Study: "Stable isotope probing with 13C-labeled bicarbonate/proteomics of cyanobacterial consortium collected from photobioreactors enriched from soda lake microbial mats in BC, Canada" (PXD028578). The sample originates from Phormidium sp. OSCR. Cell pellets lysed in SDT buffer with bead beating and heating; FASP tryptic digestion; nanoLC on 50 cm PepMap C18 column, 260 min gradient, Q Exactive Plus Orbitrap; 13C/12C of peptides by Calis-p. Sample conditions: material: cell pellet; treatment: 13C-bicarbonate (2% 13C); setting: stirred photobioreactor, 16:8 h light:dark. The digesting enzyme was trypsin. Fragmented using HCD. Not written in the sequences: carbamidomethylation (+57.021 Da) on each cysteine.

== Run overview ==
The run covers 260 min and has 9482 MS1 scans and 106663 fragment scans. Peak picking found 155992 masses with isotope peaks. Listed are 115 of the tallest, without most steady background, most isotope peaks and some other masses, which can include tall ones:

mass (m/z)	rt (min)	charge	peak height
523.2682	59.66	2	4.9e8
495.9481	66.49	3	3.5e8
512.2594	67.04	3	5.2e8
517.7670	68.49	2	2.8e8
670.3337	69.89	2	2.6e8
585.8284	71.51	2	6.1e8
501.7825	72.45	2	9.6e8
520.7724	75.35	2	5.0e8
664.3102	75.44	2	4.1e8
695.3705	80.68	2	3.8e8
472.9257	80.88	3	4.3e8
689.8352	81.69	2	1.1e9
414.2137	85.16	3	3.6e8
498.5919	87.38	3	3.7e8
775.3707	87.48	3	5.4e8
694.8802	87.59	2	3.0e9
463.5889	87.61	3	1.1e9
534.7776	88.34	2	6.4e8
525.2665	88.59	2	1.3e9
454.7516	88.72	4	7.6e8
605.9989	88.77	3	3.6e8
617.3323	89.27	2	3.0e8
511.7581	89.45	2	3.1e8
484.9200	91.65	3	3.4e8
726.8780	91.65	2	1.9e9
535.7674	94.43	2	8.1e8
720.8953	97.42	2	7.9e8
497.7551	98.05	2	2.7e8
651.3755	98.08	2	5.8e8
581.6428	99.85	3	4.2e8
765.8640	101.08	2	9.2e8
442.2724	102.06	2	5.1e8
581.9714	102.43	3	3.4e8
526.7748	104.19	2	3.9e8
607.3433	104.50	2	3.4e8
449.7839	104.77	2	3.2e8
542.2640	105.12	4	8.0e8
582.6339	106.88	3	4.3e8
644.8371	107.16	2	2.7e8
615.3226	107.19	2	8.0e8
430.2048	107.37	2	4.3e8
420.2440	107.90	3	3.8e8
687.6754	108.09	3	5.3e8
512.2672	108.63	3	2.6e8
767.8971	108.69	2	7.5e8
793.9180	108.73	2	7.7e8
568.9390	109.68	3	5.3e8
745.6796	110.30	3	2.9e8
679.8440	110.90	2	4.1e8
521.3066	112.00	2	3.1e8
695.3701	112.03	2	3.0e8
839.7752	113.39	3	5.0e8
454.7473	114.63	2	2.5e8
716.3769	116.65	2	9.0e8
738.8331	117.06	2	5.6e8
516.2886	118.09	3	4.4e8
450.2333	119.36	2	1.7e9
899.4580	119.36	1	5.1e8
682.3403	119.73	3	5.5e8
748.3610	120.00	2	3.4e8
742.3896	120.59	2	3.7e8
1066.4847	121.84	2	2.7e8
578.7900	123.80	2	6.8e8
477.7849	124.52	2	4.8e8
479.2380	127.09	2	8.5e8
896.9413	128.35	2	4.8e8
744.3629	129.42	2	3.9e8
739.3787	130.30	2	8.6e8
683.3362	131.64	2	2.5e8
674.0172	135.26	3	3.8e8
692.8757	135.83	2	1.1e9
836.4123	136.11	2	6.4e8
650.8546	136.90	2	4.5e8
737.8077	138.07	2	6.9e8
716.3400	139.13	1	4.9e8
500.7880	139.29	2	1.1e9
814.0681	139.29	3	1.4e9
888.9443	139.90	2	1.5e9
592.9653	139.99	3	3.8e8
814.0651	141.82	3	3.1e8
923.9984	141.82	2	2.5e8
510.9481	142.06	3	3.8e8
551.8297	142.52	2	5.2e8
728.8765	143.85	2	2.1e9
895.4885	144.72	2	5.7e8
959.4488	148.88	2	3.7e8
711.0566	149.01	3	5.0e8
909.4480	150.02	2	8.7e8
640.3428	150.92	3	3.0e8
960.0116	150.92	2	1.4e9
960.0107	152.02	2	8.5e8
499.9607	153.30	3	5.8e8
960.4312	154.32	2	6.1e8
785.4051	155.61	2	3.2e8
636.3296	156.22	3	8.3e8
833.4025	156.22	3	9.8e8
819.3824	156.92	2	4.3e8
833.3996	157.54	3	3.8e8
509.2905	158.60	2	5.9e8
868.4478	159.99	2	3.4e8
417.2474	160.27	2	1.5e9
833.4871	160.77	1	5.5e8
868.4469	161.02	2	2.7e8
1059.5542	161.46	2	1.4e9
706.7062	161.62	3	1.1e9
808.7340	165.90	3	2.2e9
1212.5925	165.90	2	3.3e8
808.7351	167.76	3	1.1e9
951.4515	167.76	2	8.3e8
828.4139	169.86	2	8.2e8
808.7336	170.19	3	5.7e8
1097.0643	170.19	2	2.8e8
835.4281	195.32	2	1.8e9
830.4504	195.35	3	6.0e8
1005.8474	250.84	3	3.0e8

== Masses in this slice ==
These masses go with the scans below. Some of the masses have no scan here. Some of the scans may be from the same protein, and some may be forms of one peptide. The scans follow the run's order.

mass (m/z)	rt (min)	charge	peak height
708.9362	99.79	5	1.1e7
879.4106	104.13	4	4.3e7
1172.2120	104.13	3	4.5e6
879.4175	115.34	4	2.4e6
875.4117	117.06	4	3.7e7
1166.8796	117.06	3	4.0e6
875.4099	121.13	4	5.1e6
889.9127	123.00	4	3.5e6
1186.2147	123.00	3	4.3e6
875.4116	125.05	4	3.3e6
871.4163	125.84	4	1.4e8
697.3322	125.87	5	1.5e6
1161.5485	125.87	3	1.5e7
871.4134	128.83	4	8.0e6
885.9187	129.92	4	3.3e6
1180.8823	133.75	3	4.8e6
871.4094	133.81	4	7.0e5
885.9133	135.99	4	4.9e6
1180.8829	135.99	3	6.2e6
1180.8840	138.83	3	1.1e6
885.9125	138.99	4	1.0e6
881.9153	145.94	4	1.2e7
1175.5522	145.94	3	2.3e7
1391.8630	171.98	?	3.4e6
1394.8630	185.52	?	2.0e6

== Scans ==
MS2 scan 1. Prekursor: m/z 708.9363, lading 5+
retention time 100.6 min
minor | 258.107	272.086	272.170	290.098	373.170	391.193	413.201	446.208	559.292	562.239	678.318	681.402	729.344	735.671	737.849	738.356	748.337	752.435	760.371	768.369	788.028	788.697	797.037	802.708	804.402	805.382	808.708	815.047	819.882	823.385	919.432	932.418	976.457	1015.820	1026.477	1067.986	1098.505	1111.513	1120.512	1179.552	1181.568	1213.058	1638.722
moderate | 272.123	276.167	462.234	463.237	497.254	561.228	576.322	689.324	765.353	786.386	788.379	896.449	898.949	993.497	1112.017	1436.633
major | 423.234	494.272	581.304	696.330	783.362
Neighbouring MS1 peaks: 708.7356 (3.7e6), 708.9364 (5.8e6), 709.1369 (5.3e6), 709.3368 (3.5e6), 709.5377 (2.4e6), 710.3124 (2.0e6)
Sequence: TTSTSNQMVK[+42.0106]PYQGDPQM[+15.9949]GHLSTPISDSAFTR
Chance of being right: 0.60
Runners-up: [+42.0106]-TTSTSNQMVKPYQGDPQM[+15.9949]GHLSTPISDSAFTR (0.20); [+42.0106]-TTSTSNQM[+15.9949]VKPYQGDPQMGHLSTPISDSAFTR (0.10)
Localization is not certain.
Fragment annotation for the first candidate: 272.086 is int SDS-H2O; 272.123 is b3-H2O+; 276.167 is y2+; 290.098 is int SDS; 373.170 is b4-H2O+; 413.201 is int PISD; 423.234 is y3+; 494.272 is y4+; 497.254 is y9++; 561.228 is int PYQGD; 581.304 is y5+; 678.318 is y19+++; 696.330 is y6+; 765.353 is y7-H2O+; 783.362 is y7+; 896.449 is y8+; 932.418 is b9-H2O+; 993.497 is y9+; 1181.568 is y11+

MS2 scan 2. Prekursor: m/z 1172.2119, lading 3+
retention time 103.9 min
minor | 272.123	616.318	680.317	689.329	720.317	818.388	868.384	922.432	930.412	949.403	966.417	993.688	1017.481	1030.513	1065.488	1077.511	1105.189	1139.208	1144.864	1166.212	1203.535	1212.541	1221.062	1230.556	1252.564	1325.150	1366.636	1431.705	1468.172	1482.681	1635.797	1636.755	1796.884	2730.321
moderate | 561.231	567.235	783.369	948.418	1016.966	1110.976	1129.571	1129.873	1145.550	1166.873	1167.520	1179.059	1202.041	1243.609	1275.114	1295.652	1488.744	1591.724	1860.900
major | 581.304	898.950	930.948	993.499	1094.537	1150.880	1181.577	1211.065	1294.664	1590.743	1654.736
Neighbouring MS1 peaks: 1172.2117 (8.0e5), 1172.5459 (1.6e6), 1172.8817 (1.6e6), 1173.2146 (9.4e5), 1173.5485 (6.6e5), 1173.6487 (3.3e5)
Sequence: TTSTSNQM[+15.9949]VKPYQGDPQM[+15.9949]GHLSTPISDSAFTR
Chance of being right: 0.90
Fragment annotation: 272.123 is b3-H2O+; 561.231 is int PYQGD; 567.235 is int PQM[+15.9949]GH; 581.304 is y5+; 680.317 is int PQM[+15.9949]GHL; 720.317 is b7+; 783.369 is y7+; 818.388 is y15++; 898.950 is y17-CH4SO++; 922.432 is y17-NH3++; 930.948 is y17++; 948.418 is b9-H2O+; 949.403 is b9-NH3+; 966.417 is b9+; 993.499 is y9+; 1016.966 is y19++; 1030.513 is b10-CH4SO+; 1077.511 is y10-NH3+; 1094.537 is y10+; 1110.976 is b20++; 1150.880 is p-CH4SO+++; 1166.212 is p-H2O+++; 1167.520 is b21++; 1181.577 is y11+; 1202.041 is b22-H2O++; 1211.065 is b22++; 1252.564 is b23-H2O++; 1275.114 is y23++; 1294.664 is y12+; 1366.636 is b25++; 1431.705 is y13+; 1482.681 is b13+; 1488.744 is y14+; 1590.743 is b15-CH4SO+; 1635.797 is y15+; 1636.755 is b15-H2O+; 1654.736 is b15+; 1796.884 is y17-CH4SO+; 1860.900 is y17+

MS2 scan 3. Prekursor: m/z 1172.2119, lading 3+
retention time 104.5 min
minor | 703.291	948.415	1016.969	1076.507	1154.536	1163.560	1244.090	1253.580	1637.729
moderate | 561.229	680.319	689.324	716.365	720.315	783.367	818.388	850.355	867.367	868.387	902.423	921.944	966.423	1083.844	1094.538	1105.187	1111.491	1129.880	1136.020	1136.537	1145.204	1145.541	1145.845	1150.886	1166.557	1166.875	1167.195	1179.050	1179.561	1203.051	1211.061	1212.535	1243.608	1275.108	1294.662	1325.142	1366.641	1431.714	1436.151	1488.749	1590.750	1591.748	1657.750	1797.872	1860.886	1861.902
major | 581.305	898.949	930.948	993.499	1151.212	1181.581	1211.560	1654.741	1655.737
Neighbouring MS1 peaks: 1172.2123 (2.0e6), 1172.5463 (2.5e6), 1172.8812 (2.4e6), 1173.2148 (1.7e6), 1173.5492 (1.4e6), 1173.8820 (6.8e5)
Same precursor as scan 2. Recurring here: that scan's y12+, y13+, y14+, y15++, y17+, y17++, y19++ and y23++.
Sequence: TTSTSNQM[+15.9949]VKPYQGDPQM[+15.9949]GHLSTPISDSAFTR
Chance of being right: 0.90
Fragment annotation: 561.229 is int PYQGD; 581.305 is y5+; 680.319 is int PQM[+15.9949]GHL; 703.291 is b7-NH3+; 716.365 is y13++; 720.315 is b7+; 783.367 is y7+; 818.388 is y15++; 898.949 is y17-CH4SO++; 902.423 is b9-CH4SO+; 921.944 is y17-H2O++; 930.948 is y17++; 948.415 is b9-H2O+; 966.423 is b9+; 993.499 is y9+; 1016.969 is y19++; 1076.507 is b10-H2O+; 1094.538 is y10+; 1150.886 is p-CH4SO+++; 1163.560 is y11-H2O+; 1166.557 is p-NH3+++; 1181.581 is y11+; 1211.061 is b22++; 1211.560 is b22++ isotope; 1275.108 is y23++; 1294.662 is y12+; 1366.641 is b25++; 1431.714 is y13+; 1488.749 is y14+; 1637.729 is b15-NH3+; 1654.741 is b15+; 1655.737 is b15+ isotope; 1860.886 is y17+; 1861.902 is y17+ isotope

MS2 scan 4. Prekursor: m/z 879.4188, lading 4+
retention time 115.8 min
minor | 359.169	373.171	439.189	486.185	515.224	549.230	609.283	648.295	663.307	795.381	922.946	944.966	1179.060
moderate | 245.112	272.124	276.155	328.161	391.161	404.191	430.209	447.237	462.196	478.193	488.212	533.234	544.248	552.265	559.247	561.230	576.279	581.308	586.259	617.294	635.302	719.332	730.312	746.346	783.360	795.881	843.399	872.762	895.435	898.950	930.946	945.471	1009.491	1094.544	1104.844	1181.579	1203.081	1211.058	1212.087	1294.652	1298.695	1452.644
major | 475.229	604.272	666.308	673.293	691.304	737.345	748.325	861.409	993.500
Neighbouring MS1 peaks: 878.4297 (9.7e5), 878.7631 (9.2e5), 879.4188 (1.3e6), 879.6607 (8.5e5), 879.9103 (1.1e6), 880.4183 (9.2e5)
The same neutral mass as scan 2, at another charge, but 12 min later. Recurring here: that scan's y5+, y7+, y9+, y10+, y11+, y12+ and y17++.
Sequence: TTSTSNQM[+15.9949]VKPYQGDPQM[+15.9949]GHLSTPISDSAFTR
Chance of being right: 0.90
Fragment annotation: 272.124 is b3-H2O+; 373.171 is b4-H2O+; 581.308 is y5+; 783.360 is y7+; 898.950 is y17-CH4SO++; 930.946 is y17++; 993.500 is y9+; 1094.544 is y10+; 1104.844 is y30+++; 1181.579 is y11+; 1294.652 is y12+

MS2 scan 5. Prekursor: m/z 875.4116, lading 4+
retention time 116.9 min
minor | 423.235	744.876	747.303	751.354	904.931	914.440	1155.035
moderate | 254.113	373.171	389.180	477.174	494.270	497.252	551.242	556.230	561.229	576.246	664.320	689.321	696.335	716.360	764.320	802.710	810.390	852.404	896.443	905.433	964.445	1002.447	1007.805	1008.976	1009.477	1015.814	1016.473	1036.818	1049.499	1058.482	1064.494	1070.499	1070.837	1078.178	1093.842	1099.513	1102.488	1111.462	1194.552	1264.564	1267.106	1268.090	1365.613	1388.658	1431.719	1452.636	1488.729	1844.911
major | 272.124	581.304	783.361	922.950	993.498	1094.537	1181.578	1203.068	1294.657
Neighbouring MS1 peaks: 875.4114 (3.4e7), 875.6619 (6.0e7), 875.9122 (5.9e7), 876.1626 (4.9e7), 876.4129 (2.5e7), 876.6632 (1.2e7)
Compared with scan 2, the neutral mass is about 16.00 Da lighter. Shared peaks include that scan's y5+, y7+, y9+, y10+, y11+, y12+, y13+ and y14+. Shifted by that mass, divided by the ion's charge: scan 2's y15++ to 810.390, y17+ to 1844.911, y17++ to 922.950, y19++ to 1008.976, y23++ to 1267.106.
Sequence: TTSTSNQM[+15.9949]VKPYQGDPQMGHLSTPISDSAFTR
Chance of being right: 0.99
Fragment annotation: 272.124 is b3-H2O+; 373.171 is b4-H2O+; 389.180 is int PYQ; 423.235 is y3+; 477.174 is int SNQM[+15.9949]; 494.270 is y4+; 497.252 is y9++; 551.242 is int PQMGH; 561.229 is int PYQGD; 581.304 is y5+; 664.320 is int PQMGHL; 696.335 is y6+; 716.360 is y13++; 744.876 is y14++; 783.361 is y7+; 810.390 is y15++; 896.443 is y8+; 914.440 is y17-NH3++; 922.950 is y17++; 993.498 is y9+; 1002.447 is b28+++; 1007.805 is y27+++; 1008.976 is y19++; 1009.477 is y19++ isotope; 1036.818 is y28+++; 1064.494 is y20-NH3++; 1070.499 is y29+++; 1070.837 is y29+++ isotope; 1094.537 is y10+; 1099.513 is y30+++; 1181.578 is y11+; 1267.106 is y23++; 1294.657 is y12+; 1431.719 is y13+; 1488.729 is y14+; 1844.911 is y17+

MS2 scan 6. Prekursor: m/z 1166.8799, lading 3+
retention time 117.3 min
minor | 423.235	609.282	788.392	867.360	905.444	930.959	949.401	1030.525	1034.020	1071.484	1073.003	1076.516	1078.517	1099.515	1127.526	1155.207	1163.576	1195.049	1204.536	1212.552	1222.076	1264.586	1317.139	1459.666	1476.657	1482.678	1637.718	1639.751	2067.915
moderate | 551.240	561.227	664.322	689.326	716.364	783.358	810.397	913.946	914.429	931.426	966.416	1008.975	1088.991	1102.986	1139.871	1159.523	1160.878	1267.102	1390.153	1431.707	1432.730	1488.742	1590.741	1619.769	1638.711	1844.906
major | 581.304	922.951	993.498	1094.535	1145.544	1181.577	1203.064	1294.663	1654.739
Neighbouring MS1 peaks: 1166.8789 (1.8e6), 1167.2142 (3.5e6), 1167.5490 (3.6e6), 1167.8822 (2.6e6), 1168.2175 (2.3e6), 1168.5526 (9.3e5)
The same neutral mass as scan 5, at another charge and at about the same time. Recurring here: scan 5's y13++, y14+, y15++, y17+, y17++, y19++, y23++ and y30+++.
Sequence: TTSTSNQM[+15.9949]VKPYQGDPQMGHLSTPISDSAFTR
Chance of being right: 0.99
Fragment annotation: 423.235 is y3+; 551.240 is int PQMGH; 561.227 is int PYQGD; 581.304 is y5+; 664.322 is int PQMGHL; 716.364 is y13++; 783.358 is y7+; 810.397 is y15++; 867.360 is b8+; 913.946 is y17-H2O++; 914.429 is y17-NH3++; 922.951 is y17++; 931.426 is b17-H2O++; 949.401 is b9-NH3+; 966.416 is b9+; 993.498 is y9+; 1008.975 is y19++; 1073.003 is y20++; 1076.516 is b10-H2O+; 1099.515 is y30+++; 1102.986 is b20++; 1145.544 is y21-H2O++; 1159.523 is b21++; 1160.878 is p-H2O+++; 1163.576 is y11-H2O+; 1181.577 is y11+; 1203.064 is b22++; 1267.102 is y23++; 1294.663 is y12+; 1390.153 is y25++; 1431.707 is y13+; 1459.666 is b27++; 1482.678 is b13+; 1488.742 is y14+; 1590.741 is b15-CH4SO+; 1619.769 is y15+; 1637.718 is b15-NH3+; 1639.751 is y30-H2O++; 1654.739 is b15+; 1844.906 is y17+; 2067.915 is b19+

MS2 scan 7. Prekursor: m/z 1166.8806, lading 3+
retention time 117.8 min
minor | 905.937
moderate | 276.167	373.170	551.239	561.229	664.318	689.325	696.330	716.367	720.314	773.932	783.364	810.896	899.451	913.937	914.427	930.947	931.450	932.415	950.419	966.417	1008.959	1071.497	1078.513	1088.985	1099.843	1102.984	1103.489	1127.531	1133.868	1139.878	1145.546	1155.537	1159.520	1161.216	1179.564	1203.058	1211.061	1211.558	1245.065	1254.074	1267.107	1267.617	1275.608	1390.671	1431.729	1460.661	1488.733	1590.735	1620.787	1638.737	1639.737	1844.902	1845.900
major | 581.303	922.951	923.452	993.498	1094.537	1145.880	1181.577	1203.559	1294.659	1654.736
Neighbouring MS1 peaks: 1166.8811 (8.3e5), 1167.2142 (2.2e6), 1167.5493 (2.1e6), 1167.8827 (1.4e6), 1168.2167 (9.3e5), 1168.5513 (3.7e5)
Same precursor as scan 6. Recurring here: that scan's y12+, y13+, y13++, y14+, y17+, y17++, y19++ and y23++.
Sequence: TTSTSNQM[+15.9949]VKPYQGDPQMGHLSTPISDSAFTR
Chance of being right: 0.90
Fragment annotation: 276.167 is y2+; 373.170 is b4-H2O+; 551.239 is int PQMGH; 561.229 is int PYQGD; 581.303 is y5+; 664.318 is int PQMGHL; 696.330 is y6+; 716.367 is y13++; 720.314 is b7+; 783.364 is y7+; 913.937 is y17-H2O++; 914.427 is y17-NH3++; 922.951 is y17++; 923.452 is y17++ isotope; 966.417 is b9+; 993.498 is y9+; 1008.959 is y19++; 1094.537 is y10+; 1102.984 is b20++; 1103.489 is b20++ isotope; 1145.546 is y21-H2O++; 1159.520 is b21++; 1161.216 is p-NH3+++; 1181.577 is y11+; 1203.058 is b22++; 1203.559 is b22++ isotope; 1245.065 is b23-NH3++; 1267.107 is y23++; 1267.617 is y23++ isotope; 1294.659 is y12+; 1431.729 is y13+; 1488.733 is y14+; 1590.735 is b15-CH4SO+; 1639.737 is y30-H2O++; 1654.736 is b15+; 1844.902 is y17+; 1845.900 is y17+ isotope

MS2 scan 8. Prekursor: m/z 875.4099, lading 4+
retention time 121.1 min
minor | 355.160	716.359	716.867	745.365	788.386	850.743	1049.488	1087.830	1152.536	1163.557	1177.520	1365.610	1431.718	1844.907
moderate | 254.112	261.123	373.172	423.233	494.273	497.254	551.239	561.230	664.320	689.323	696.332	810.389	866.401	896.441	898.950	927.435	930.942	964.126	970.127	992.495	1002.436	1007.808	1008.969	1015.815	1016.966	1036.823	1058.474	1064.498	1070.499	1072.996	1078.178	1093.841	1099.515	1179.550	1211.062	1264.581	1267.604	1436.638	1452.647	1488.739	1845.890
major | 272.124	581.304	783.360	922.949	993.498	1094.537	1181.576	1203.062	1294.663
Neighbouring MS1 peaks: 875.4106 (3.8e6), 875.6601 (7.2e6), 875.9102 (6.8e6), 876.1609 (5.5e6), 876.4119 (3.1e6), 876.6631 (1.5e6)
Same precursor as scan 5, but 4 min later. The peaks in common include that scan's y15++, y17+, y17++, y19++, y27+++, y28+++, y29+++ and y30+++.
Sequence: TTSTSNQM[+15.9949]VKPYQGDPQMGHLSTPISDSAFTR
Chance of being right: 0.99
Fragment annotation: 261.123 is int PY; 272.124 is b3-H2O+; 373.172 is b4-H2O+; 423.233 is y3+; 494.273 is y4+; 497.254 is y9++; 551.239 is int PQMGH; 561.230 is int PYQGD; 581.304 is y5+; 664.320 is int PQMGHL; 696.332 is y6+; 716.359 is y13++; 716.867 is y13++ isotope; 783.360 is y7+; 810.389 is y15++; 896.441 is y8+; 922.949 is y17++; 993.498 is y9+; 1007.808 is y27+++; 1008.969 is y19++; 1036.823 is y28+++; 1064.498 is y20-NH3++; 1070.499 is y29+++; 1072.996 is y20++; 1094.537 is y10+; 1099.515 is y30+++; 1163.557 is y11-H2O+; 1181.576 is y11+; 1203.062 is b22++; 1294.663 is y12+; 1431.718 is y13+; 1488.739 is y14+; 1844.907 is y17+

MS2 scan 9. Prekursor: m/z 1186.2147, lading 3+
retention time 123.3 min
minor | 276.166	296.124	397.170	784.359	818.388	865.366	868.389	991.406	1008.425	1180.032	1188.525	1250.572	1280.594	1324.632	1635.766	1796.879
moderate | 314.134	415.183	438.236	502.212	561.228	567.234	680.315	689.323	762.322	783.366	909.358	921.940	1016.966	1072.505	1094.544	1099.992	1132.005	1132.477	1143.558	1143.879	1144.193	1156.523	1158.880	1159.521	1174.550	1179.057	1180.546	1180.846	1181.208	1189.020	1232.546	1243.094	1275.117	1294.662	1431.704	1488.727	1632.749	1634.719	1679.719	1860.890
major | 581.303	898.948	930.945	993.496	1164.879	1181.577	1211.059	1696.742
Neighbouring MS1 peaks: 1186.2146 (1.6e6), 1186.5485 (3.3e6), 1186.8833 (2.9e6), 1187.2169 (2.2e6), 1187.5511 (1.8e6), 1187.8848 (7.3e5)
Relative to scan 4, this peptide measures about 41.98 Da heavier. Shared peaks include scan 4's y5+, y7+, y9+, y10+, y11+, y12+ and y17++.
Sequence: [+42.0106]-TTSTSNQM[+15.9949]VKPYQGDPQM[+15.9949]GHLSTPISDSAFTR
Chance of being right: 0.99
Fragment annotation: 276.166 is y2+; 314.134 is b3-H2O+; 415.183 is b4-H2O+; 502.212 is b5-H2O+; 561.228 is int PYQGD; 567.234 is int PQM[+15.9949]GH; 581.303 is y5+; 680.315 is int PQM[+15.9949]GHL; 762.322 is b7+; 783.366 is y7+; 818.388 is y15++; 898.948 is y17-CH4SO++; 909.358 is b8+; 921.940 is y17-H2O++; 930.945 is y17++; 991.406 is b9-NH3+; 993.496 is y9+; 1008.425 is b9+; 1016.966 is y19++; 1094.544 is y10+; 1132.005 is b20++; 1164.879 is p-CH4SO+++; 1179.057 is y22-CH4SO++; 1180.032 is b21-NH3++; 1180.546 is p-NH3+++; 1181.577 is y11+; 1188.525 is b21++; 1189.020 is b21++ isotope; 1211.059 is y22++; 1275.117 is y23++; 1294.662 is y12+; 1324.632 is y24++; 1431.704 is y13+; 1488.727 is y14+; 1632.749 is b15-CH4SO+; 1635.766 is y15+; 1679.719 is b15-NH3+; 1696.742 is b15+; 1796.879 is y17-CH4SO+; 1860.890 is y17+

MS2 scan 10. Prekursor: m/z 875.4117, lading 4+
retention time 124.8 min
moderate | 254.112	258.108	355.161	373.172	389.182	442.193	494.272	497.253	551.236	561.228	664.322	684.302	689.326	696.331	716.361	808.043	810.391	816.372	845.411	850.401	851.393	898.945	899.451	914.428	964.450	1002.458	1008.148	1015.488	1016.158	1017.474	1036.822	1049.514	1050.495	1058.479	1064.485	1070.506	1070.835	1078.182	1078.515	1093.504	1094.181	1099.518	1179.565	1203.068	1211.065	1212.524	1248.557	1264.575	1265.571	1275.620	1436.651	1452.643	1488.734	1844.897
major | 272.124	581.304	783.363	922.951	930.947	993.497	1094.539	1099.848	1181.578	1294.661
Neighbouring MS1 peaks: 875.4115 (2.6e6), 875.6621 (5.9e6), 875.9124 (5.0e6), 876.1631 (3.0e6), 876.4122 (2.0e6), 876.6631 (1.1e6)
The same neutral mass as scan 6, in a different charge state, but 8 min later. Shared peaks include scan 6's y11+, y12+, y13++, y14+, y15++, y17+, y17++ and y30+++.
Sequence: TTSTSNQM[+15.9949]VKPYQGDPQMGHLSTPISDSAFTR
Chance of being right: 0.75
Runners-up: TTSTSNQMVKPYQGDPQM[+15.9949]GHLSTPISDSAFTR (0.10)
Localization is not certain.
Fragment annotation for the first candidate: 272.124 is b3-H2O+; 373.172 is b4-H2O+; 389.182 is int PYQ; 494.272 is y4+; 497.253 is y9++; 551.236 is int PQMGH; 561.228 is int PYQGD; 581.304 is y5+; 664.322 is int PQMGHL; 696.331 is y6+; 716.361 is y13++; 783.363 is y7+; 810.391 is y15++; 922.951 is y17++; 993.497 is y9+; 1002.458 is b28+++; 1036.822 is y28+++; 1064.485 is y20-NH3++; 1070.506 is y29+++; 1070.835 is y29+++ isotope; 1094.539 is y10+; 1099.518 is y30+++; 1099.848 is y30+++ isotope; 1181.578 is y11+; 1294.661 is y12+; 1488.734 is y14+; 1844.897 is y17+

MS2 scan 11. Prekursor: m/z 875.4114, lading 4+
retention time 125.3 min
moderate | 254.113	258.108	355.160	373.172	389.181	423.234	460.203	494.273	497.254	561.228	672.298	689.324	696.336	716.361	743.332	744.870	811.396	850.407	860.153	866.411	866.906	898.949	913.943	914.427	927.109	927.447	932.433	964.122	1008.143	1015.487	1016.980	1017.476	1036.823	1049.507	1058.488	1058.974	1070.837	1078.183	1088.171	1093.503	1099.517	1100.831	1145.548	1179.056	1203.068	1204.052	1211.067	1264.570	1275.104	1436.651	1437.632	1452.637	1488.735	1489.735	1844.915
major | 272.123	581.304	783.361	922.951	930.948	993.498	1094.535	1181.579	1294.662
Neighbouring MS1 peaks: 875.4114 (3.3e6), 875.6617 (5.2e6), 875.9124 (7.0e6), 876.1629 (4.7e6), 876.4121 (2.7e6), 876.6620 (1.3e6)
The same precursor as scan 5, but 8 min later. A modification may sit on another residue here, which would move the fragments between the two sites. Recurring here: that scan's y10+, y11+, y12+, y13++, y14+, y14++, y28+++ and y30+++.
Sequence: TTSTSNQMVKPYQGDPQM[+15.9949]GHLSTPISDSAFTR
Chance of being right: 0.95
Runners-up: TTSTSNQM[+15.9949]VKPYQGDPQMGHLSTPISDSAFTR (0.05)
Localization is not certain.
Fragment annotation for the first candidate: 272.123 is b3-H2O+; 373.172 is b4-H2O+; 389.181 is int PYQ; 423.234 is y3+; 460.203 is b5-H2O+; 494.273 is y4+; 497.254 is y9++; 561.228 is int PYQGD; 581.304 is y5+; 696.336 is y6+; 716.361 is y13++; 744.870 is y14++; 783.361 is y7+; 850.407 is y23+++; 898.949 is y17-CH4SO++; 927.109 is y25+++; 927.447 is y25+++ isotope; 930.948 is y17++; 932.433 is b17++; 993.498 is y9+; 1016.980 is y19++; 1017.476 is y19++ isotope; 1036.823 is y28+++; 1094.535 is y10+; 1099.517 is y30+++; 1179.056 is y22-CH4SO++; 1181.579 is y11+; 1211.067 is y22++; 1275.104 is y23++; 1294.662 is y12+; 1488.735 is y14+; 1489.735 is y14+ isotope

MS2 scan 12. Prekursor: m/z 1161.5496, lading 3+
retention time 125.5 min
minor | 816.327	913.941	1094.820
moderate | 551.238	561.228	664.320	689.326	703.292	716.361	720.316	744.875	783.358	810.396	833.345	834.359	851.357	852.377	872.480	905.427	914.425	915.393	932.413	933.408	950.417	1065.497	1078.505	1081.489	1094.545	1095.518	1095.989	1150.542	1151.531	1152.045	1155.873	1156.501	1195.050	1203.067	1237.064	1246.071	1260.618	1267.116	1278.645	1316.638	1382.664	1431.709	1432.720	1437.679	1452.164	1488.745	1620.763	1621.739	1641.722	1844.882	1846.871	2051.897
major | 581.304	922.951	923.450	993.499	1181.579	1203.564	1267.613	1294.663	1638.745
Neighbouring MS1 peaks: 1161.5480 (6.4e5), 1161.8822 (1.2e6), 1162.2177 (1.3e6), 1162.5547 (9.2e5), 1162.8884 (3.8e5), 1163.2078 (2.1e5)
Compared with scan 8, this peptide measures about 15.98 Da lighter. The peaks in common include that scan's y11+, y12+, y13+, y13++, y14+, y15++, y17+ and y17++. Shifted by that mass, divided by the ion's charge: that scan's b22++ to 1195.050.
Sequence: TTSTSNQMVKPYQGDPQMGHLSTPISDSAFTR
Chance of being right: 0.90
Fragment annotation: 551.238 is int PQMGH; 561.228 is int PYQGD; 581.304 is y5+; 664.320 is int PQMGHL; 703.292 is b7-NH3+; 716.361 is y13++; 720.316 is b7+; 744.875 is y14++; 783.358 is y7+; 810.396 is y15++; 833.345 is b8-H2O+; 851.357 is b8+; 913.941 is y17-H2O++; 922.951 is y17++; 923.450 is y17++ isotope; 933.408 is b9-NH3+; 950.417 is b9+; 993.499 is y9+; 1094.545 is y10+; 1151.531 is b21++; 1155.873 is p-NH3+++; 1181.579 is y11+; 1195.050 is b22++; 1203.067 is y22++; 1203.564 is y22++ isotope; 1237.064 is b23-NH3++; 1267.116 is y23++; 1267.613 is y23++ isotope; 1294.663 is y12+; 1316.638 is y24++; 1431.709 is y13+; 1432.720 is y13+ isotope; 1437.679 is y26-NH3++; 1488.745 is y14+; 1638.745 is b15+; 1844.882 is y17+; 2051.897 is b19+

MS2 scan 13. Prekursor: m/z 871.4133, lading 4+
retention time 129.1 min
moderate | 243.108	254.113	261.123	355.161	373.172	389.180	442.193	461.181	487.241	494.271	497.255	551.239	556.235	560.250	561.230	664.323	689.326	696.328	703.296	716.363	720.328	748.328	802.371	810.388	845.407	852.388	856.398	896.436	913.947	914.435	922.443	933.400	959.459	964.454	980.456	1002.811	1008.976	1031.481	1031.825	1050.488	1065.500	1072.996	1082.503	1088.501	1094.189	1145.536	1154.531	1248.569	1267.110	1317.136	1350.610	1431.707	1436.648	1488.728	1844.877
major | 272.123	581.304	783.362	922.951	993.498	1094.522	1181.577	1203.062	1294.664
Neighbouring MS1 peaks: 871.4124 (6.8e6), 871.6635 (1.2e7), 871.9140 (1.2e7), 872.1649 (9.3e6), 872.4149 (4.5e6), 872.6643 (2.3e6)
The same neutral mass as scan 12, in a different charge state, but 4 min later. Recurring here: scan 12's y13+, y13++, y14+, y15++, y17+, y17++, y22++ and y23++.
Sequence: TTSTSNQMVKPYQGDPQMGHLSTPISDSAFTR
Chance of being right: 0.99
Fragment annotation: 243.108 is int NQ; 261.123 is int PY; 272.123 is b3-H2O+; 373.172 is b4-H2O+; 389.180 is int PYQ; 461.181 is int SNQM; 494.271 is y4+; 497.255 is y9++; 551.239 is int PQMGH; 561.230 is int PYQGD; 581.304 is y5+; 664.323 is int PQMGHL; 696.328 is y6+; 703.296 is b7-NH3+; 716.363 is y13++; 720.328 is b7+; 783.362 is y7+; 802.371 is y22+++; 810.388 is y15++; 896.436 is y8+; 913.947 is y17-H2O++; 914.435 is y17-NH3++; 922.951 is y17++; 933.400 is b9-NH3+; 964.454 is y26+++; 980.456 is y18++; 993.498 is y9+; 1008.976 is y19++; 1031.481 is y28+++; 1072.996 is y20++; 1094.189 is y30+++; 1094.522 is y30+++ isotope; 1145.536 is y21-H2O++; 1154.531 is y21++; 1181.577 is y11+; 1203.062 is y22++; 1267.110 is y23++; 1294.664 is y12+; 1431.707 is y13+; 1488.728 is y14+; 1844.877 is y17+

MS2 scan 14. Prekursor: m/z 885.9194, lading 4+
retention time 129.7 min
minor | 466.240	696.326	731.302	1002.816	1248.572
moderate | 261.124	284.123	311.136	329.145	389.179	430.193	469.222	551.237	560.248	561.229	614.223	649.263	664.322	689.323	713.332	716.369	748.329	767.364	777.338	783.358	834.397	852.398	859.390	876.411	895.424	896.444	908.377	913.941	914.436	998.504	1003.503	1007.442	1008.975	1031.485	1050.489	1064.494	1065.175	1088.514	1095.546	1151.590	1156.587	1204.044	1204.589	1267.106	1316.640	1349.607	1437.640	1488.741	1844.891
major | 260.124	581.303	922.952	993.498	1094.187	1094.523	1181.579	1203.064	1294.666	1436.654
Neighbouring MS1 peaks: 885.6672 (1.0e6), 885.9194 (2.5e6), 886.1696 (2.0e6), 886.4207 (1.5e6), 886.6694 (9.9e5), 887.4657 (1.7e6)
Compared with scan 9, this peptide measures about 15.97 Da lighter. The peaks in common include that scan's y5+, y7+, y9+, y11+, y12+ and y14+. Moved by the same mass, divided by the ion's charge: scan 9's y17+ to 1844.891, y17++ to 922.952, y19++ to 1008.975, y22++ to 1203.064, y23++ to 1267.106.
Sequence: [+42.0106]-TTSTSNQM[+15.9949]VKPYQGDPQMGHLSTPISDSAFTR
Chance of being right: 0.90
Fragment annotation: 261.124 is int PY; 389.179 is int PYQ; 551.237 is int PQMGH; 560.248 is b10-NH3++; 561.229 is int PYQGD; 581.303 is y5+; 664.322 is int PQMGHL; 696.326 is y6+; 716.369 is y13++; 783.358 is y7+; 896.444 is y8+; 913.941 is y17-H2O++; 914.436 is y17-NH3++; 922.952 is y17++; 993.498 is y9+; 1008.975 is y19++; 1064.494 is y20-NH3++; 1181.579 is y11+; 1203.064 is y22++; 1267.106 is y23++; 1294.666 is y12+; 1316.640 is y24++; 1488.741 is y14+; 1844.891 is y17+

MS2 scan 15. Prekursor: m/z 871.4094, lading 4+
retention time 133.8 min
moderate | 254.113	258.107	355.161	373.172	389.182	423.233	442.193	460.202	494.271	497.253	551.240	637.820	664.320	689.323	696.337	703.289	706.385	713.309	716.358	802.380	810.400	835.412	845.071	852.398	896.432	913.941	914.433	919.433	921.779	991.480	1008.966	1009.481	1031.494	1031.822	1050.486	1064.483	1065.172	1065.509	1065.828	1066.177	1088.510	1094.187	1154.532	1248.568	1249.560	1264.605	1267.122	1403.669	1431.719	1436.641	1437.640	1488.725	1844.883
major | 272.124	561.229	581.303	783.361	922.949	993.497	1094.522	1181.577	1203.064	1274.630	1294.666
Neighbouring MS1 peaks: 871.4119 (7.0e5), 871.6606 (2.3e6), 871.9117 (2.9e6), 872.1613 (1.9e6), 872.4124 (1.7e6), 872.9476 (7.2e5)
Same precursor as scan 13, but 5 min later. Shared peaks include scan 13's y17++, y19++, y21++, y22++, y22+++, y23++, y28+++ and y30+++.
Sequence: TTSTSNQMVKPYQGDPQMGHLSTPISDSAFTR
Chance of being right: 0.99
Fragment annotation: 272.124 is b3-H2O+; 373.172 is b4-H2O+; 389.182 is int PYQ; 423.233 is y3+; 460.202 is b5-H2O+; 494.271 is y4+; 497.253 is y9++; 551.240 is int PQMGH; 561.229 is int PYQGD; 581.303 is y5+; 664.320 is int PQMGHL; 696.337 is y6+; 703.289 is b7-NH3+; 716.358 is y13++; 783.361 is y7+; 802.380 is y22+++; 810.400 is y15++; 845.071 is y23+++; 896.432 is y8+; 913.941 is y17-H2O++; 914.433 is y17-NH3++; 921.779 is y25+++; 922.949 is y17++; 993.497 is y9+; 1008.966 is y19++; 1031.494 is y28+++; 1031.822 is y28+++ isotope; 1064.483 is y20-NH3++; 1065.172 is y29+++; 1065.509 is y29+++ isotope; 1094.187 is y30+++; 1094.522 is y30+++ isotope; 1154.532 is y21++; 1181.577 is y11+; 1203.064 is y22++; 1267.122 is y23++; 1294.666 is y12+; 1431.719 is y13+; 1488.725 is y14+; 1844.883 is y17+

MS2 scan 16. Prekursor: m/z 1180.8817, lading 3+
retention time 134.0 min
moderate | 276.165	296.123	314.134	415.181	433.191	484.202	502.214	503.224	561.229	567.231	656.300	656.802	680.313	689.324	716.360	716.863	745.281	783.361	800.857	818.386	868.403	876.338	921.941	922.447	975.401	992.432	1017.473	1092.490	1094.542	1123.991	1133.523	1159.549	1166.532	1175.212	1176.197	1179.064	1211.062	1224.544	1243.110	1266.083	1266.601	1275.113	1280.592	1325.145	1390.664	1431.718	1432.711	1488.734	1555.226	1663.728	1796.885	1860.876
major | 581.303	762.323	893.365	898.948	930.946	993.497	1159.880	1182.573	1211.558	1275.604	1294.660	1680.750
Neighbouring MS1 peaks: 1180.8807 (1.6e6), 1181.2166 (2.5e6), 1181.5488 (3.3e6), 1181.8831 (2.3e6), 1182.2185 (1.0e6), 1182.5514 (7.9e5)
The same neutral mass as scan 14, in a different charge state, but 4 min later. A modification may sit on another residue here, which would move the fragments between the two sites. Recurring here: scan 14's y5+, y7+, y9+, y12+, y13++ and y14+.
Sequence: [+42.0106]-TTSTSNQMVKPYQGDPQM[+15.9949]GHLSTPISDSAFTR
Chance of being right: 0.90
Fragment annotation: 276.165 is y2+; 314.134 is b3-H2O+; 415.181 is b4-H2O+; 433.191 is b4+; 502.214 is b5-H2O+; 561.229 is int PYQGD; 567.231 is int PQM[+15.9949]GH; 581.303 is y5+; 680.313 is int PQM[+15.9949]GHL; 716.360 is y13++; 716.863 is y13++ isotope; 762.323 is b7+; 783.361 is y7+; 818.386 is y15++; 876.338 is b8-NH3+; 893.365 is b8+; 898.948 is y17-CH4SO++; 921.941 is y17-H2O++; 922.447 is y17-H2O++ isotope; 930.946 is y17++; 975.401 is b9-NH3+; 992.432 is b9+; 993.497 is y9+; 1094.542 is y10+; 1123.991 is b20++; 1159.549 is p-CH4SO+++; 1175.212 is p-NH3+++; 1179.064 is y22-CH4SO++; 1211.062 is y22++; 1211.558 is y22++ isotope; 1243.110 is y23-CH4SO++; 1266.601 is y23-NH3++; 1275.113 is y23++; 1275.604 is y23++ isotope; 1294.660 is y12+; 1431.718 is y13+; 1432.711 is y13+ isotope; 1488.734 is y14+; 1663.728 is b15-NH3+; 1680.750 is b15+; 1796.885 is y17-CH4SO+; 1860.876 is y17+

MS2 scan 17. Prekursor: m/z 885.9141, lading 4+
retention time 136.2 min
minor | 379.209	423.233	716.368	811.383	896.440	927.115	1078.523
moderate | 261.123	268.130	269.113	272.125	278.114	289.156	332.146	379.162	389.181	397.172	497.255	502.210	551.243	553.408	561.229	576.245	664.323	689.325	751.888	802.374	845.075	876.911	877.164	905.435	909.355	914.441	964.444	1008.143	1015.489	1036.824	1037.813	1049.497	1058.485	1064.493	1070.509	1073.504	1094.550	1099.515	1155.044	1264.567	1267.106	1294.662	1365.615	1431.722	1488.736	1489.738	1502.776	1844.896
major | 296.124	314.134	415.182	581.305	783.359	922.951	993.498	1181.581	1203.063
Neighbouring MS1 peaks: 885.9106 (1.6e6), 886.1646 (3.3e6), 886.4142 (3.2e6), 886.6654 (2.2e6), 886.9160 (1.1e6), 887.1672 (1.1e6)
The same neutral mass as scan 16, in a different charge state, but 2 min later. A modification may sit on another residue here, which would move the fragments between the two sites. Shared peaks include that scan's y5+, y7+, y9+, y10+, y12+, y13+, y13++ and y14+.
Sequence: [+42.0106]-TTSTSNQM[+15.9949]VKPYQGDPQMGHLSTPISDSAFTR
Chance of being right: 0.99
Fragment annotation: 261.123 is int PY; 314.134 is b3-H2O+; 332.146 is b3+; 389.181 is int PYQ; 415.182 is b4-H2O+; 423.233 is y3+; 497.255 is y9++; 502.210 is b5-H2O+; 551.243 is int PQMGH; 561.229 is int PYQGD; 581.305 is y5+; 664.323 is int PQMGHL; 716.368 is y13++; 783.359 is y7+; 802.374 is y22+++; 845.075 is y23+++; 896.440 is y8+; 909.355 is b8+; 914.441 is y17-NH3++; 922.951 is y17++; 927.115 is y25+++; 993.498 is y9+; 1036.824 is y28+++; 1064.493 is y20-NH3++; 1070.509 is y29+++; 1094.550 is y10+; 1099.515 is y30+++; 1181.581 is y11+; 1203.063 is y22++; 1267.106 is y23++; 1294.662 is y12+; 1431.722 is y13+; 1488.736 is y14+; 1489.738 is y14+ isotope; 1844.896 is y17+

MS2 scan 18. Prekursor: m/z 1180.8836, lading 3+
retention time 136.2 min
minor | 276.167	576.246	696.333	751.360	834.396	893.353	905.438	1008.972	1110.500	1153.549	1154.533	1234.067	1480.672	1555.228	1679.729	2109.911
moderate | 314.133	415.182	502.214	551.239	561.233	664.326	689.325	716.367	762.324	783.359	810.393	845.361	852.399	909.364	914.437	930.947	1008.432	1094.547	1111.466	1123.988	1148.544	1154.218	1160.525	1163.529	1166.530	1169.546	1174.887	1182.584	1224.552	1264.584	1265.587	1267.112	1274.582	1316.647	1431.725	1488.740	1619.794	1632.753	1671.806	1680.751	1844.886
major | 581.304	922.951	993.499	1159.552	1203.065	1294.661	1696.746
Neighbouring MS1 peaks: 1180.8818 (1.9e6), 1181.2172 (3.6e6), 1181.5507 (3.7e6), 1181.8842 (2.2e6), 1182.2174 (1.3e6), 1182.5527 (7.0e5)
The same neutral mass as scan 17, in a different charge state and at about the same time. Recurring here: that scan's y12+, y13+, y13++, y14+, y17+, y17++, y22++ and y23++.
Sequence: [+42.0106]-TTSTSNQM[+15.9949]VKPYQGDPQMGHLSTPISDSAFTR
Chance of being right: 0.99
Fragment annotation: 276.167 is y2+; 314.133 is b3-H2O+; 415.182 is b4-H2O+; 502.214 is b5-H2O+; 551.239 is int PQMGH; 561.233 is int PYQGD; 581.304 is y5+; 664.326 is int PQMGHL; 696.333 is y6+; 716.367 is y13++; 762.324 is b7+; 783.359 is y7+; 810.393 is y15++; 845.361 is b8-CH4SO+; 909.364 is b8+; 914.437 is y17-NH3++; 922.951 is y17++; 993.499 is y9+; 1008.432 is b9+; 1008.972 is y19++; 1094.547 is y10+; 1123.988 is b20++; 1154.533 is y21++; 1159.552 is p-CH4SO+++; 1174.887 is p-H2O+++; 1203.065 is y22++; 1265.587 is b23-H2O++; 1267.112 is y23++; 1274.582 is b23++; 1294.661 is y12+; 1316.647 is y24++; 1431.725 is y13+; 1480.672 is b27++; 1488.740 is y14+; 1619.794 is y15+; 1632.753 is b15-CH4SO+; 1679.729 is b15-NH3+; 1696.746 is b15+; 1844.886 is y17+; 2109.911 is b19+

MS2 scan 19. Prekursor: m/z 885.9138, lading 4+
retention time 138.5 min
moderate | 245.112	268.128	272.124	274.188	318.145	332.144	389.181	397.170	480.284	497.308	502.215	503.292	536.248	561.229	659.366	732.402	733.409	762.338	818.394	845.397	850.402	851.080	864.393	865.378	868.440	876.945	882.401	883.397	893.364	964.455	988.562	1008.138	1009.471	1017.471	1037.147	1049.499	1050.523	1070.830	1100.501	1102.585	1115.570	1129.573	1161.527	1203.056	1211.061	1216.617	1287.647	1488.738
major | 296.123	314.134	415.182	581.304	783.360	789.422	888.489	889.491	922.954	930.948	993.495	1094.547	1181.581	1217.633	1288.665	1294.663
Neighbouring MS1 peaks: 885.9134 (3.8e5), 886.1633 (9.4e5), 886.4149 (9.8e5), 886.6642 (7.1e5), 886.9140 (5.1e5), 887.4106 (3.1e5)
The same precursor as scan 17, but 2 min later. A modification may sit on another residue here, which would move the fragments between the two sites. Shared peaks include scan 17's b3+, y5+, y7+, y9+, y10+, y11+, y12+ and y14+.
Sequence: [+42.0106]-TTSTSNQMVKPYQGDPQM[+15.9949]GHLSTPISDSAFTR
Chance of being right: 0.95
Fragment annotation: 245.112 is b2+; 314.134 is b3-H2O+; 332.144 is b3+; 389.181 is int PYQ; 415.182 is b4-H2O+; 502.215 is b5-H2O+; 561.229 is int PYQGD; 581.304 is y5+; 783.360 is y7+; 818.394 is y15++; 850.402 is y23+++; 882.401 is b24+++; 893.364 is b8+; 930.948 is y17++; 993.495 is y9+; 1094.547 is y10+; 1181.581 is y11+; 1211.061 is y22++; 1294.663 is y12+; 1488.738 is y14+

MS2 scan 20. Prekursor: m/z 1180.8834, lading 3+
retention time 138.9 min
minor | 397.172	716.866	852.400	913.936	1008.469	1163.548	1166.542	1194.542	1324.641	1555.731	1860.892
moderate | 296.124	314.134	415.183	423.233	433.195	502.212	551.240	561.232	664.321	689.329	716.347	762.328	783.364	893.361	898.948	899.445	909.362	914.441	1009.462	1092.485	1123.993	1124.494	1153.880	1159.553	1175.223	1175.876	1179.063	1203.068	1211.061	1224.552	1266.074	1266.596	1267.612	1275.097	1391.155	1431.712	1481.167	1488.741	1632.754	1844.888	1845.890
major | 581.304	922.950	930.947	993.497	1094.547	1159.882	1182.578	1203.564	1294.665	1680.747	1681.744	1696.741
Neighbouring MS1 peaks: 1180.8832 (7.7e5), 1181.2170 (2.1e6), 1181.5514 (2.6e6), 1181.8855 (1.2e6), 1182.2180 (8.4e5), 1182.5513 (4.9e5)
The same precursor as scan 18, but 3 min later. A modification may sit on another residue here, which would move the fragments between the two sites. Shared peaks include that scan's b20++, y5+, y7+, y9+, y10+, y12+, y13+ and y14+.
Sequence: [+42.0106]-TTSTSNQMVKPYQGDPQM[+15.9949]GHLSTPISDSAFTR
Chance of being right: 0.85
Fragment annotation: 314.134 is b3-H2O+; 415.183 is b4-H2O+; 423.233 is y3+; 433.195 is b4+; 502.212 is b5-H2O+; 561.232 is int PYQGD; 581.304 is y5+; 762.328 is b7+; 783.364 is y7+; 893.361 is b8+; 898.948 is y17-CH4SO++; 899.445 is y17-CH4SO++ isotope; 930.947 is y17++; 993.497 is y9+; 1008.469 is y19-NH3++; 1094.547 is y10+; 1123.993 is b20++; 1124.494 is b20++ isotope; 1159.553 is p-CH4SO+++; 1159.882 is p-CH4SO+++ isotope; 1179.063 is y22-CH4SO++; 1211.061 is y22++; 1266.074 is b23-NH3++; 1266.596 is y23-NH3++; 1275.097 is y23++; 1294.665 is y12+; 1324.641 is y24++; 1431.712 is y13+; 1488.741 is y14+; 1680.747 is b15+; 1681.744 is b15+ isotope; 1860.892 is y17+

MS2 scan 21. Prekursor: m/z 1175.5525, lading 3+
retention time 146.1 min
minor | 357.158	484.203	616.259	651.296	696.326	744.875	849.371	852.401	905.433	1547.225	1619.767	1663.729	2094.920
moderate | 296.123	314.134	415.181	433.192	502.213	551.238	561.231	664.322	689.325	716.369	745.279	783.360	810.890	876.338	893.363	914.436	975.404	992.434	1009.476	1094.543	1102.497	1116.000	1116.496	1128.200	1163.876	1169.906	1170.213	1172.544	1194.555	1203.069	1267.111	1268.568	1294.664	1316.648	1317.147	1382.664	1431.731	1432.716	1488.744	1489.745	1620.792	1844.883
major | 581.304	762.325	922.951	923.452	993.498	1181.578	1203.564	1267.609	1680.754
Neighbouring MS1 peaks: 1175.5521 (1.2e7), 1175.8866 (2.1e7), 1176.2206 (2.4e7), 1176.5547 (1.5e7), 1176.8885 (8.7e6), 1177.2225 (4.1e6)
Compared with scan 16, the neutral mass is about 15.99 Da lighter. Recurring here: scan 16's y5+, y7+, y9+, y10+, y12+, y13+, y13++ and y14+. Moved by the same mass, divided by the ion's charge: that scan's b20++ to 1116.000, y17+ to 1844.883, y17++ to 922.951, y22++ to 1203.069, y23++ to 1267.111.
Sequence: [+42.0106]-TTSTSNQMVKPYQGDPQMGHLSTPISDSAFTR
Chance of being right: 0.99
Fragment annotation: 314.134 is b3-H2O+; 357.158 is int PQM; 415.181 is b4-H2O+; 433.192 is b4+; 502.213 is b5-H2O+; 551.238 is int PQMGH; 561.231 is int PYQGD; 581.304 is y5+; 616.259 is b6-H2O+; 664.322 is int PQMGHL; 696.326 is y6+; 716.369 is y13++; 744.875 is y14++; 762.325 is b7+; 783.360 is y7+; 876.338 is b8-NH3+; 893.363 is b8+; 914.436 is y17-NH3++; 922.951 is y17++; 923.452 is y17++ isotope; 975.404 is b9-NH3+; 992.434 is b9+; 993.498 is y9+; 1094.543 is y10+; 1116.000 is b20++; 1116.496 is b20++ isotope; 1172.544 is b21++; 1181.578 is y11+; 1194.555 is y22-NH3++; 1203.069 is y22++; 1203.564 is y22++ isotope; 1267.111 is y23++; 1267.609 is y23++ isotope; 1294.664 is y12+; 1316.648 is y24++; 1317.147 is y24++ isotope; 1431.731 is y13+; 1488.744 is y14+; 1489.745 is y14+ isotope; 1619.767 is y15+; 1663.729 is b15-NH3+; 1680.754 is b15+; 1844.883 is y17+

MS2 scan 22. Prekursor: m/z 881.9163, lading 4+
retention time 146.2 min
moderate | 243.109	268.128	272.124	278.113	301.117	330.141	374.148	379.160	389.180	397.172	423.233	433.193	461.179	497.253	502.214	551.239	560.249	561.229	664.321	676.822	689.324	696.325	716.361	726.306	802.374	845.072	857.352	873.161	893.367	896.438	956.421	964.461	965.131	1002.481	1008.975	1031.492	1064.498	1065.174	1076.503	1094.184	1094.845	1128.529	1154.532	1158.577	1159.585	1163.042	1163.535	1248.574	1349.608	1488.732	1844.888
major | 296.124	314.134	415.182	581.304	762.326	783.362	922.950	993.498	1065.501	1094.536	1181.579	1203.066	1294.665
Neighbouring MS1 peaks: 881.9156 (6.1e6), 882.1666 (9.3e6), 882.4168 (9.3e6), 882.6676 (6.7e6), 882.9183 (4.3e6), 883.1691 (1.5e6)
The same neutral mass as scan 21, at another charge and at about the same time. Shared peaks include that scan's y10+, y11+, y12+, y13++, y14+, y17+, y17++ and y22++.
Sequence: [+42.0106]-TTSTSNQMVKPYQGDPQMGHLSTPISDSAFTR
Chance of being right: 0.99
Fragment annotation: 243.109 is int NQ; 314.134 is b3-H2O+; 330.141 is int SNQ; 374.148 is int NQM; 389.180 is int PYQ; 415.182 is b4-H2O+; 423.233 is y3+; 433.193 is b4+; 461.179 is int SNQM; 497.253 is y9++; 502.214 is b5-H2O+; 551.239 is int PQMGH; 561.229 is int PYQGD; 581.304 is y5+; 664.321 is int PQMGHL; 696.325 is y6+; 716.361 is y13++; 762.326 is b7+; 783.362 is y7+; 802.374 is y22+++; 845.072 is y23+++; 893.367 is b8+; 896.438 is y8+; 922.950 is y17++; 964.461 is y26+++; 993.498 is y9+; 1002.481 is y27+++; 1008.975 is y19++; 1031.492 is y28+++; 1064.498 is y20-NH3++; 1065.174 is y29+++; 1065.501 is y29+++ isotope; 1094.184 is y30+++; 1094.536 is y10+; 1154.532 is y21++; 1163.535 is b21-H2O++; 1181.579 is y11+; 1203.066 is y22++; 1294.665 is y12+; 1488.732 is y14+; 1844.888 is y17+

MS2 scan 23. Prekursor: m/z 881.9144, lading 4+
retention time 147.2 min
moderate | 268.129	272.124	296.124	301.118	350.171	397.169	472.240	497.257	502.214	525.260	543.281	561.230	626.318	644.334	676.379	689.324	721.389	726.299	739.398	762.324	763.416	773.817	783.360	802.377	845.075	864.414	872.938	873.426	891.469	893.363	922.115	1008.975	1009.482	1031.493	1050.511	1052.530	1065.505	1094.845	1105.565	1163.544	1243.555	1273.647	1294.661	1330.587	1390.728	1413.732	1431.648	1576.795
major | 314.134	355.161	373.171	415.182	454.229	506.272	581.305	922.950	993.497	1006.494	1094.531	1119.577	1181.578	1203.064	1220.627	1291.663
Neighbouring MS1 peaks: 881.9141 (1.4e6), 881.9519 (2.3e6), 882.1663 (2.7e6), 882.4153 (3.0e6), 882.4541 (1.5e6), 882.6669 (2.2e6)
The same neutral mass as scan 21, at another charge. Recurring here: that scan's b8+, y5+, y7+, y9+, y11+, y12+, y17++ and y22++.
Sequence: [+42.0106]-TTSTSNQMVKPYQGDPQMGHLSTPISDSAFTR
Chance of being right: 0.90
Fragment annotation: 314.134 is b3-H2O+; 415.182 is b4-H2O+; 497.257 is y9++; 502.214 is b5-H2O+; 561.230 is int PYQGD; 581.305 is y5+; 762.324 is b7+; 783.360 is y7+; 802.377 is y22+++; 845.075 is y23+++; 893.363 is b8+; 922.950 is y17++; 993.497 is y9+; 1008.975 is y19++; 1009.482 is y19++ isotope; 1031.493 is y28+++; 1163.544 is b21-H2O++; 1181.578 is y11+; 1203.064 is y22++; 1294.661 is y12+

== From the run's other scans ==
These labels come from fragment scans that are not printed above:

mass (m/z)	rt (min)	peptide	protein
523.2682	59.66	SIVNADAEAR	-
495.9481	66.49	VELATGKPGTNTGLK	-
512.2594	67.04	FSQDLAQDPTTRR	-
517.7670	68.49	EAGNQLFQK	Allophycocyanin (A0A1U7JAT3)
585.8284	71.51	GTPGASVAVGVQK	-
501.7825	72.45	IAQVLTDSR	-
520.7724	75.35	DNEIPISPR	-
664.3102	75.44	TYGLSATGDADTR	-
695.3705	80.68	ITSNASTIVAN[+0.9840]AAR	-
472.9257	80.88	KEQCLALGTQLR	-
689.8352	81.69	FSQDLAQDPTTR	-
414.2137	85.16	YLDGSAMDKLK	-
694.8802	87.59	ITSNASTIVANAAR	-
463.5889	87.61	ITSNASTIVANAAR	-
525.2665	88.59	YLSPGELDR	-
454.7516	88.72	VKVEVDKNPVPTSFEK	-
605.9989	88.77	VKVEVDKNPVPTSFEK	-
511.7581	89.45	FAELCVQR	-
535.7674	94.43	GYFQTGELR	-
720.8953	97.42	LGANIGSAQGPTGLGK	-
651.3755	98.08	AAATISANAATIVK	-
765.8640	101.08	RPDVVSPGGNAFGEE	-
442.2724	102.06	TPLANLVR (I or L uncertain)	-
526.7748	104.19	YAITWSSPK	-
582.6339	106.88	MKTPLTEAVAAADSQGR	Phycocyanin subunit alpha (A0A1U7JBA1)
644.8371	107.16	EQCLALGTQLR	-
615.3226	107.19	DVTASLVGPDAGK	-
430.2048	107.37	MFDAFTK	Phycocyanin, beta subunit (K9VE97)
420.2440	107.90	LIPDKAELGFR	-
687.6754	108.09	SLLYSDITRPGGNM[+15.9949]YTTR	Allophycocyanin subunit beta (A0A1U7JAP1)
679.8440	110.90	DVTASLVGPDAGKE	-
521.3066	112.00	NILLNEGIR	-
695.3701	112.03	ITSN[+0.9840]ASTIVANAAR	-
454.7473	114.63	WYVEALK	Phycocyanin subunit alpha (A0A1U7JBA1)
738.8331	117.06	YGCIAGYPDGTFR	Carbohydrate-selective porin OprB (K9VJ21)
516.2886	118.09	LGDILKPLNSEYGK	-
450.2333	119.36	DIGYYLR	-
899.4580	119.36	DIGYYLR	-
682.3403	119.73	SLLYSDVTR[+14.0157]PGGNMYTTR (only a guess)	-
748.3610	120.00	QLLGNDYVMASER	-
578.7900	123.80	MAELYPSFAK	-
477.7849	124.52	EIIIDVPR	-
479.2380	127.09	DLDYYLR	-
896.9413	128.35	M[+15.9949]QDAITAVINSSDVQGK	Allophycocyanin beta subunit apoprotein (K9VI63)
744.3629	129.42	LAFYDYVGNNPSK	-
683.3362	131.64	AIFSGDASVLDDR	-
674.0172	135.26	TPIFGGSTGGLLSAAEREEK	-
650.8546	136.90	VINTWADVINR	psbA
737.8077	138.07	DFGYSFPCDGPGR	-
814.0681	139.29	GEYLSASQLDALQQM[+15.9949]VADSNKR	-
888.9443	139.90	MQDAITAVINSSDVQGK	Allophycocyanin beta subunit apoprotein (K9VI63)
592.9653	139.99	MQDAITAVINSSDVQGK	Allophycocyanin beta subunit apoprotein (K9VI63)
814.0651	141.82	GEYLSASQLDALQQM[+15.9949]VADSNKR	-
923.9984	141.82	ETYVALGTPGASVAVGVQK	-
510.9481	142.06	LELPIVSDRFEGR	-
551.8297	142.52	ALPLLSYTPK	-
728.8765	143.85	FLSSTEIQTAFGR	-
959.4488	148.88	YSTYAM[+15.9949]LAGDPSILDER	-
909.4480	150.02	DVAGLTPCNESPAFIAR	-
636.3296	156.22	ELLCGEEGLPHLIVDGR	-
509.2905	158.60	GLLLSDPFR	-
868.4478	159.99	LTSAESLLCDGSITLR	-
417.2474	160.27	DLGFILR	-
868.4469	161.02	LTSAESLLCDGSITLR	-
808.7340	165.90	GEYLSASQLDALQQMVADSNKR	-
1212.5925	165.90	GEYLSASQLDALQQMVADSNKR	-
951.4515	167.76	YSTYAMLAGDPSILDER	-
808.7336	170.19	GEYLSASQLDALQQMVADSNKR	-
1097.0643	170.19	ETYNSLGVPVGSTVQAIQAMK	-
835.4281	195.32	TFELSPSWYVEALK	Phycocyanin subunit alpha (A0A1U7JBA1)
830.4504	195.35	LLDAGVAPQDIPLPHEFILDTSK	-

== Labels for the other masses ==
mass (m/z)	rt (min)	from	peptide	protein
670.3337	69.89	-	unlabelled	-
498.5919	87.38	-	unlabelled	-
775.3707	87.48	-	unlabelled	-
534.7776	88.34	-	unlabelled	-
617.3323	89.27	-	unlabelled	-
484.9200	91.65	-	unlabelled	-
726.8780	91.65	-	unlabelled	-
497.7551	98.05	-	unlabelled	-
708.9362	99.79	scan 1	TTSTSNQMVK[+42.0106]PYQGDPQM[+15.9949]GHLSTPISDSAFTR (site uncertain)	-
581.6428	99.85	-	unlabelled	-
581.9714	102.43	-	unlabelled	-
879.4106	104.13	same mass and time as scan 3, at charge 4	TTSTSNQM[+15.9949]VKPYQGDPQM[+15.9949]GHLSTPISDSAFTR	-
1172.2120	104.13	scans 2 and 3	TTSTSNQM[+15.9949]VKPYQGDPQM[+15.9949]GHLSTPISDSAFTR	-
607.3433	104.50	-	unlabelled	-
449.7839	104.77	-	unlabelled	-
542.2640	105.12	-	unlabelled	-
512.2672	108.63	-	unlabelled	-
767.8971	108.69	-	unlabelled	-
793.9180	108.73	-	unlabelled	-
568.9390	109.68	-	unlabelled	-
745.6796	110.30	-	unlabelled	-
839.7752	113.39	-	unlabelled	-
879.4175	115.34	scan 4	TTSTSNQM[+15.9949]VKPYQGDPQM[+15.9949]GHLSTPISDSAFTR	-
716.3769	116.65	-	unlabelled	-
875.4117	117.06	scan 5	TTSTSNQM[+15.9949]VKPYQGDPQMGHLSTPISDSAFTR	-
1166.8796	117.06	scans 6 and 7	TTSTSNQM[+15.9949]VKPYQGDPQMGHLSTPISDSAFTR	-
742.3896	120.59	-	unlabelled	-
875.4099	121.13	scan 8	TTSTSNQM[+15.9949]VKPYQGDPQMGHLSTPISDSAFTR	-
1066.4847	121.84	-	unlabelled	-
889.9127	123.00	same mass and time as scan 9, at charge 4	[+42.0106]-TTSTSNQM[+15.9949]VKPYQGDPQM[+15.9949]GHLSTPISDSAFTR	-
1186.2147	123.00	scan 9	[+42.0106]-TTSTSNQM[+15.9949]VKPYQGDPQM[+15.9949]GHLSTPISDSAFTR	-
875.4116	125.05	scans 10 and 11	TTSTSNQMVKPYQGDPQM[+15.9949]GHLSTPISDSAFTR (site uncertain)	-
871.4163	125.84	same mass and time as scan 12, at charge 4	TTSTSNQMVKPYQGDPQMGHLSTPISDSAFTR	-
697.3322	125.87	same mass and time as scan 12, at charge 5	TTSTSNQMVKPYQGDPQMGHLSTPISDSAFTR	-
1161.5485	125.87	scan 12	TTSTSNQMVKPYQGDPQMGHLSTPISDSAFTR	-
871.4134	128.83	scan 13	TTSTSNQMVKPYQGDPQMGHLSTPISDSAFTR	-
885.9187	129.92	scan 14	[+42.0106]-TTSTSNQM[+15.9949]VKPYQGDPQMGHLSTPISDSAFTR	-
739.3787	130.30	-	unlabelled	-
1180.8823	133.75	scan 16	[+42.0106]-TTSTSNQMVKPYQGDPQM[+15.9949]GHLSTPISDSAFTR	-
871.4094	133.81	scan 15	TTSTSNQMVKPYQGDPQMGHLSTPISDSAFTR	-
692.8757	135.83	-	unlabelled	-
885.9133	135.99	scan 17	[+42.0106]-TTSTSNQM[+15.9949]VKPYQGDPQMGHLSTPISDSAFTR	-
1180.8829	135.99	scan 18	[+42.0106]-TTSTSNQM[+15.9949]VKPYQGDPQMGHLSTPISDSAFTR	-
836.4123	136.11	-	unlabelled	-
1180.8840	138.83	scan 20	[+42.0106]-TTSTSNQMVKPYQGDPQM[+15.9949]GHLSTPISDSAFTR	-
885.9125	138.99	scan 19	[+42.0106]-TTSTSNQMVKPYQGDPQM[+15.9949]GHLSTPISDSAFTR	-
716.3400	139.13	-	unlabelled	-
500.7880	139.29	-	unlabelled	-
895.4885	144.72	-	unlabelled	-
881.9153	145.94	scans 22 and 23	[+42.0106]-TTSTSNQMVKPYQGDPQMGHLSTPISDSAFTR	-
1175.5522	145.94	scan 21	[+42.0106]-TTSTSNQMVKPYQGDPQMGHLSTPISDSAFTR	-
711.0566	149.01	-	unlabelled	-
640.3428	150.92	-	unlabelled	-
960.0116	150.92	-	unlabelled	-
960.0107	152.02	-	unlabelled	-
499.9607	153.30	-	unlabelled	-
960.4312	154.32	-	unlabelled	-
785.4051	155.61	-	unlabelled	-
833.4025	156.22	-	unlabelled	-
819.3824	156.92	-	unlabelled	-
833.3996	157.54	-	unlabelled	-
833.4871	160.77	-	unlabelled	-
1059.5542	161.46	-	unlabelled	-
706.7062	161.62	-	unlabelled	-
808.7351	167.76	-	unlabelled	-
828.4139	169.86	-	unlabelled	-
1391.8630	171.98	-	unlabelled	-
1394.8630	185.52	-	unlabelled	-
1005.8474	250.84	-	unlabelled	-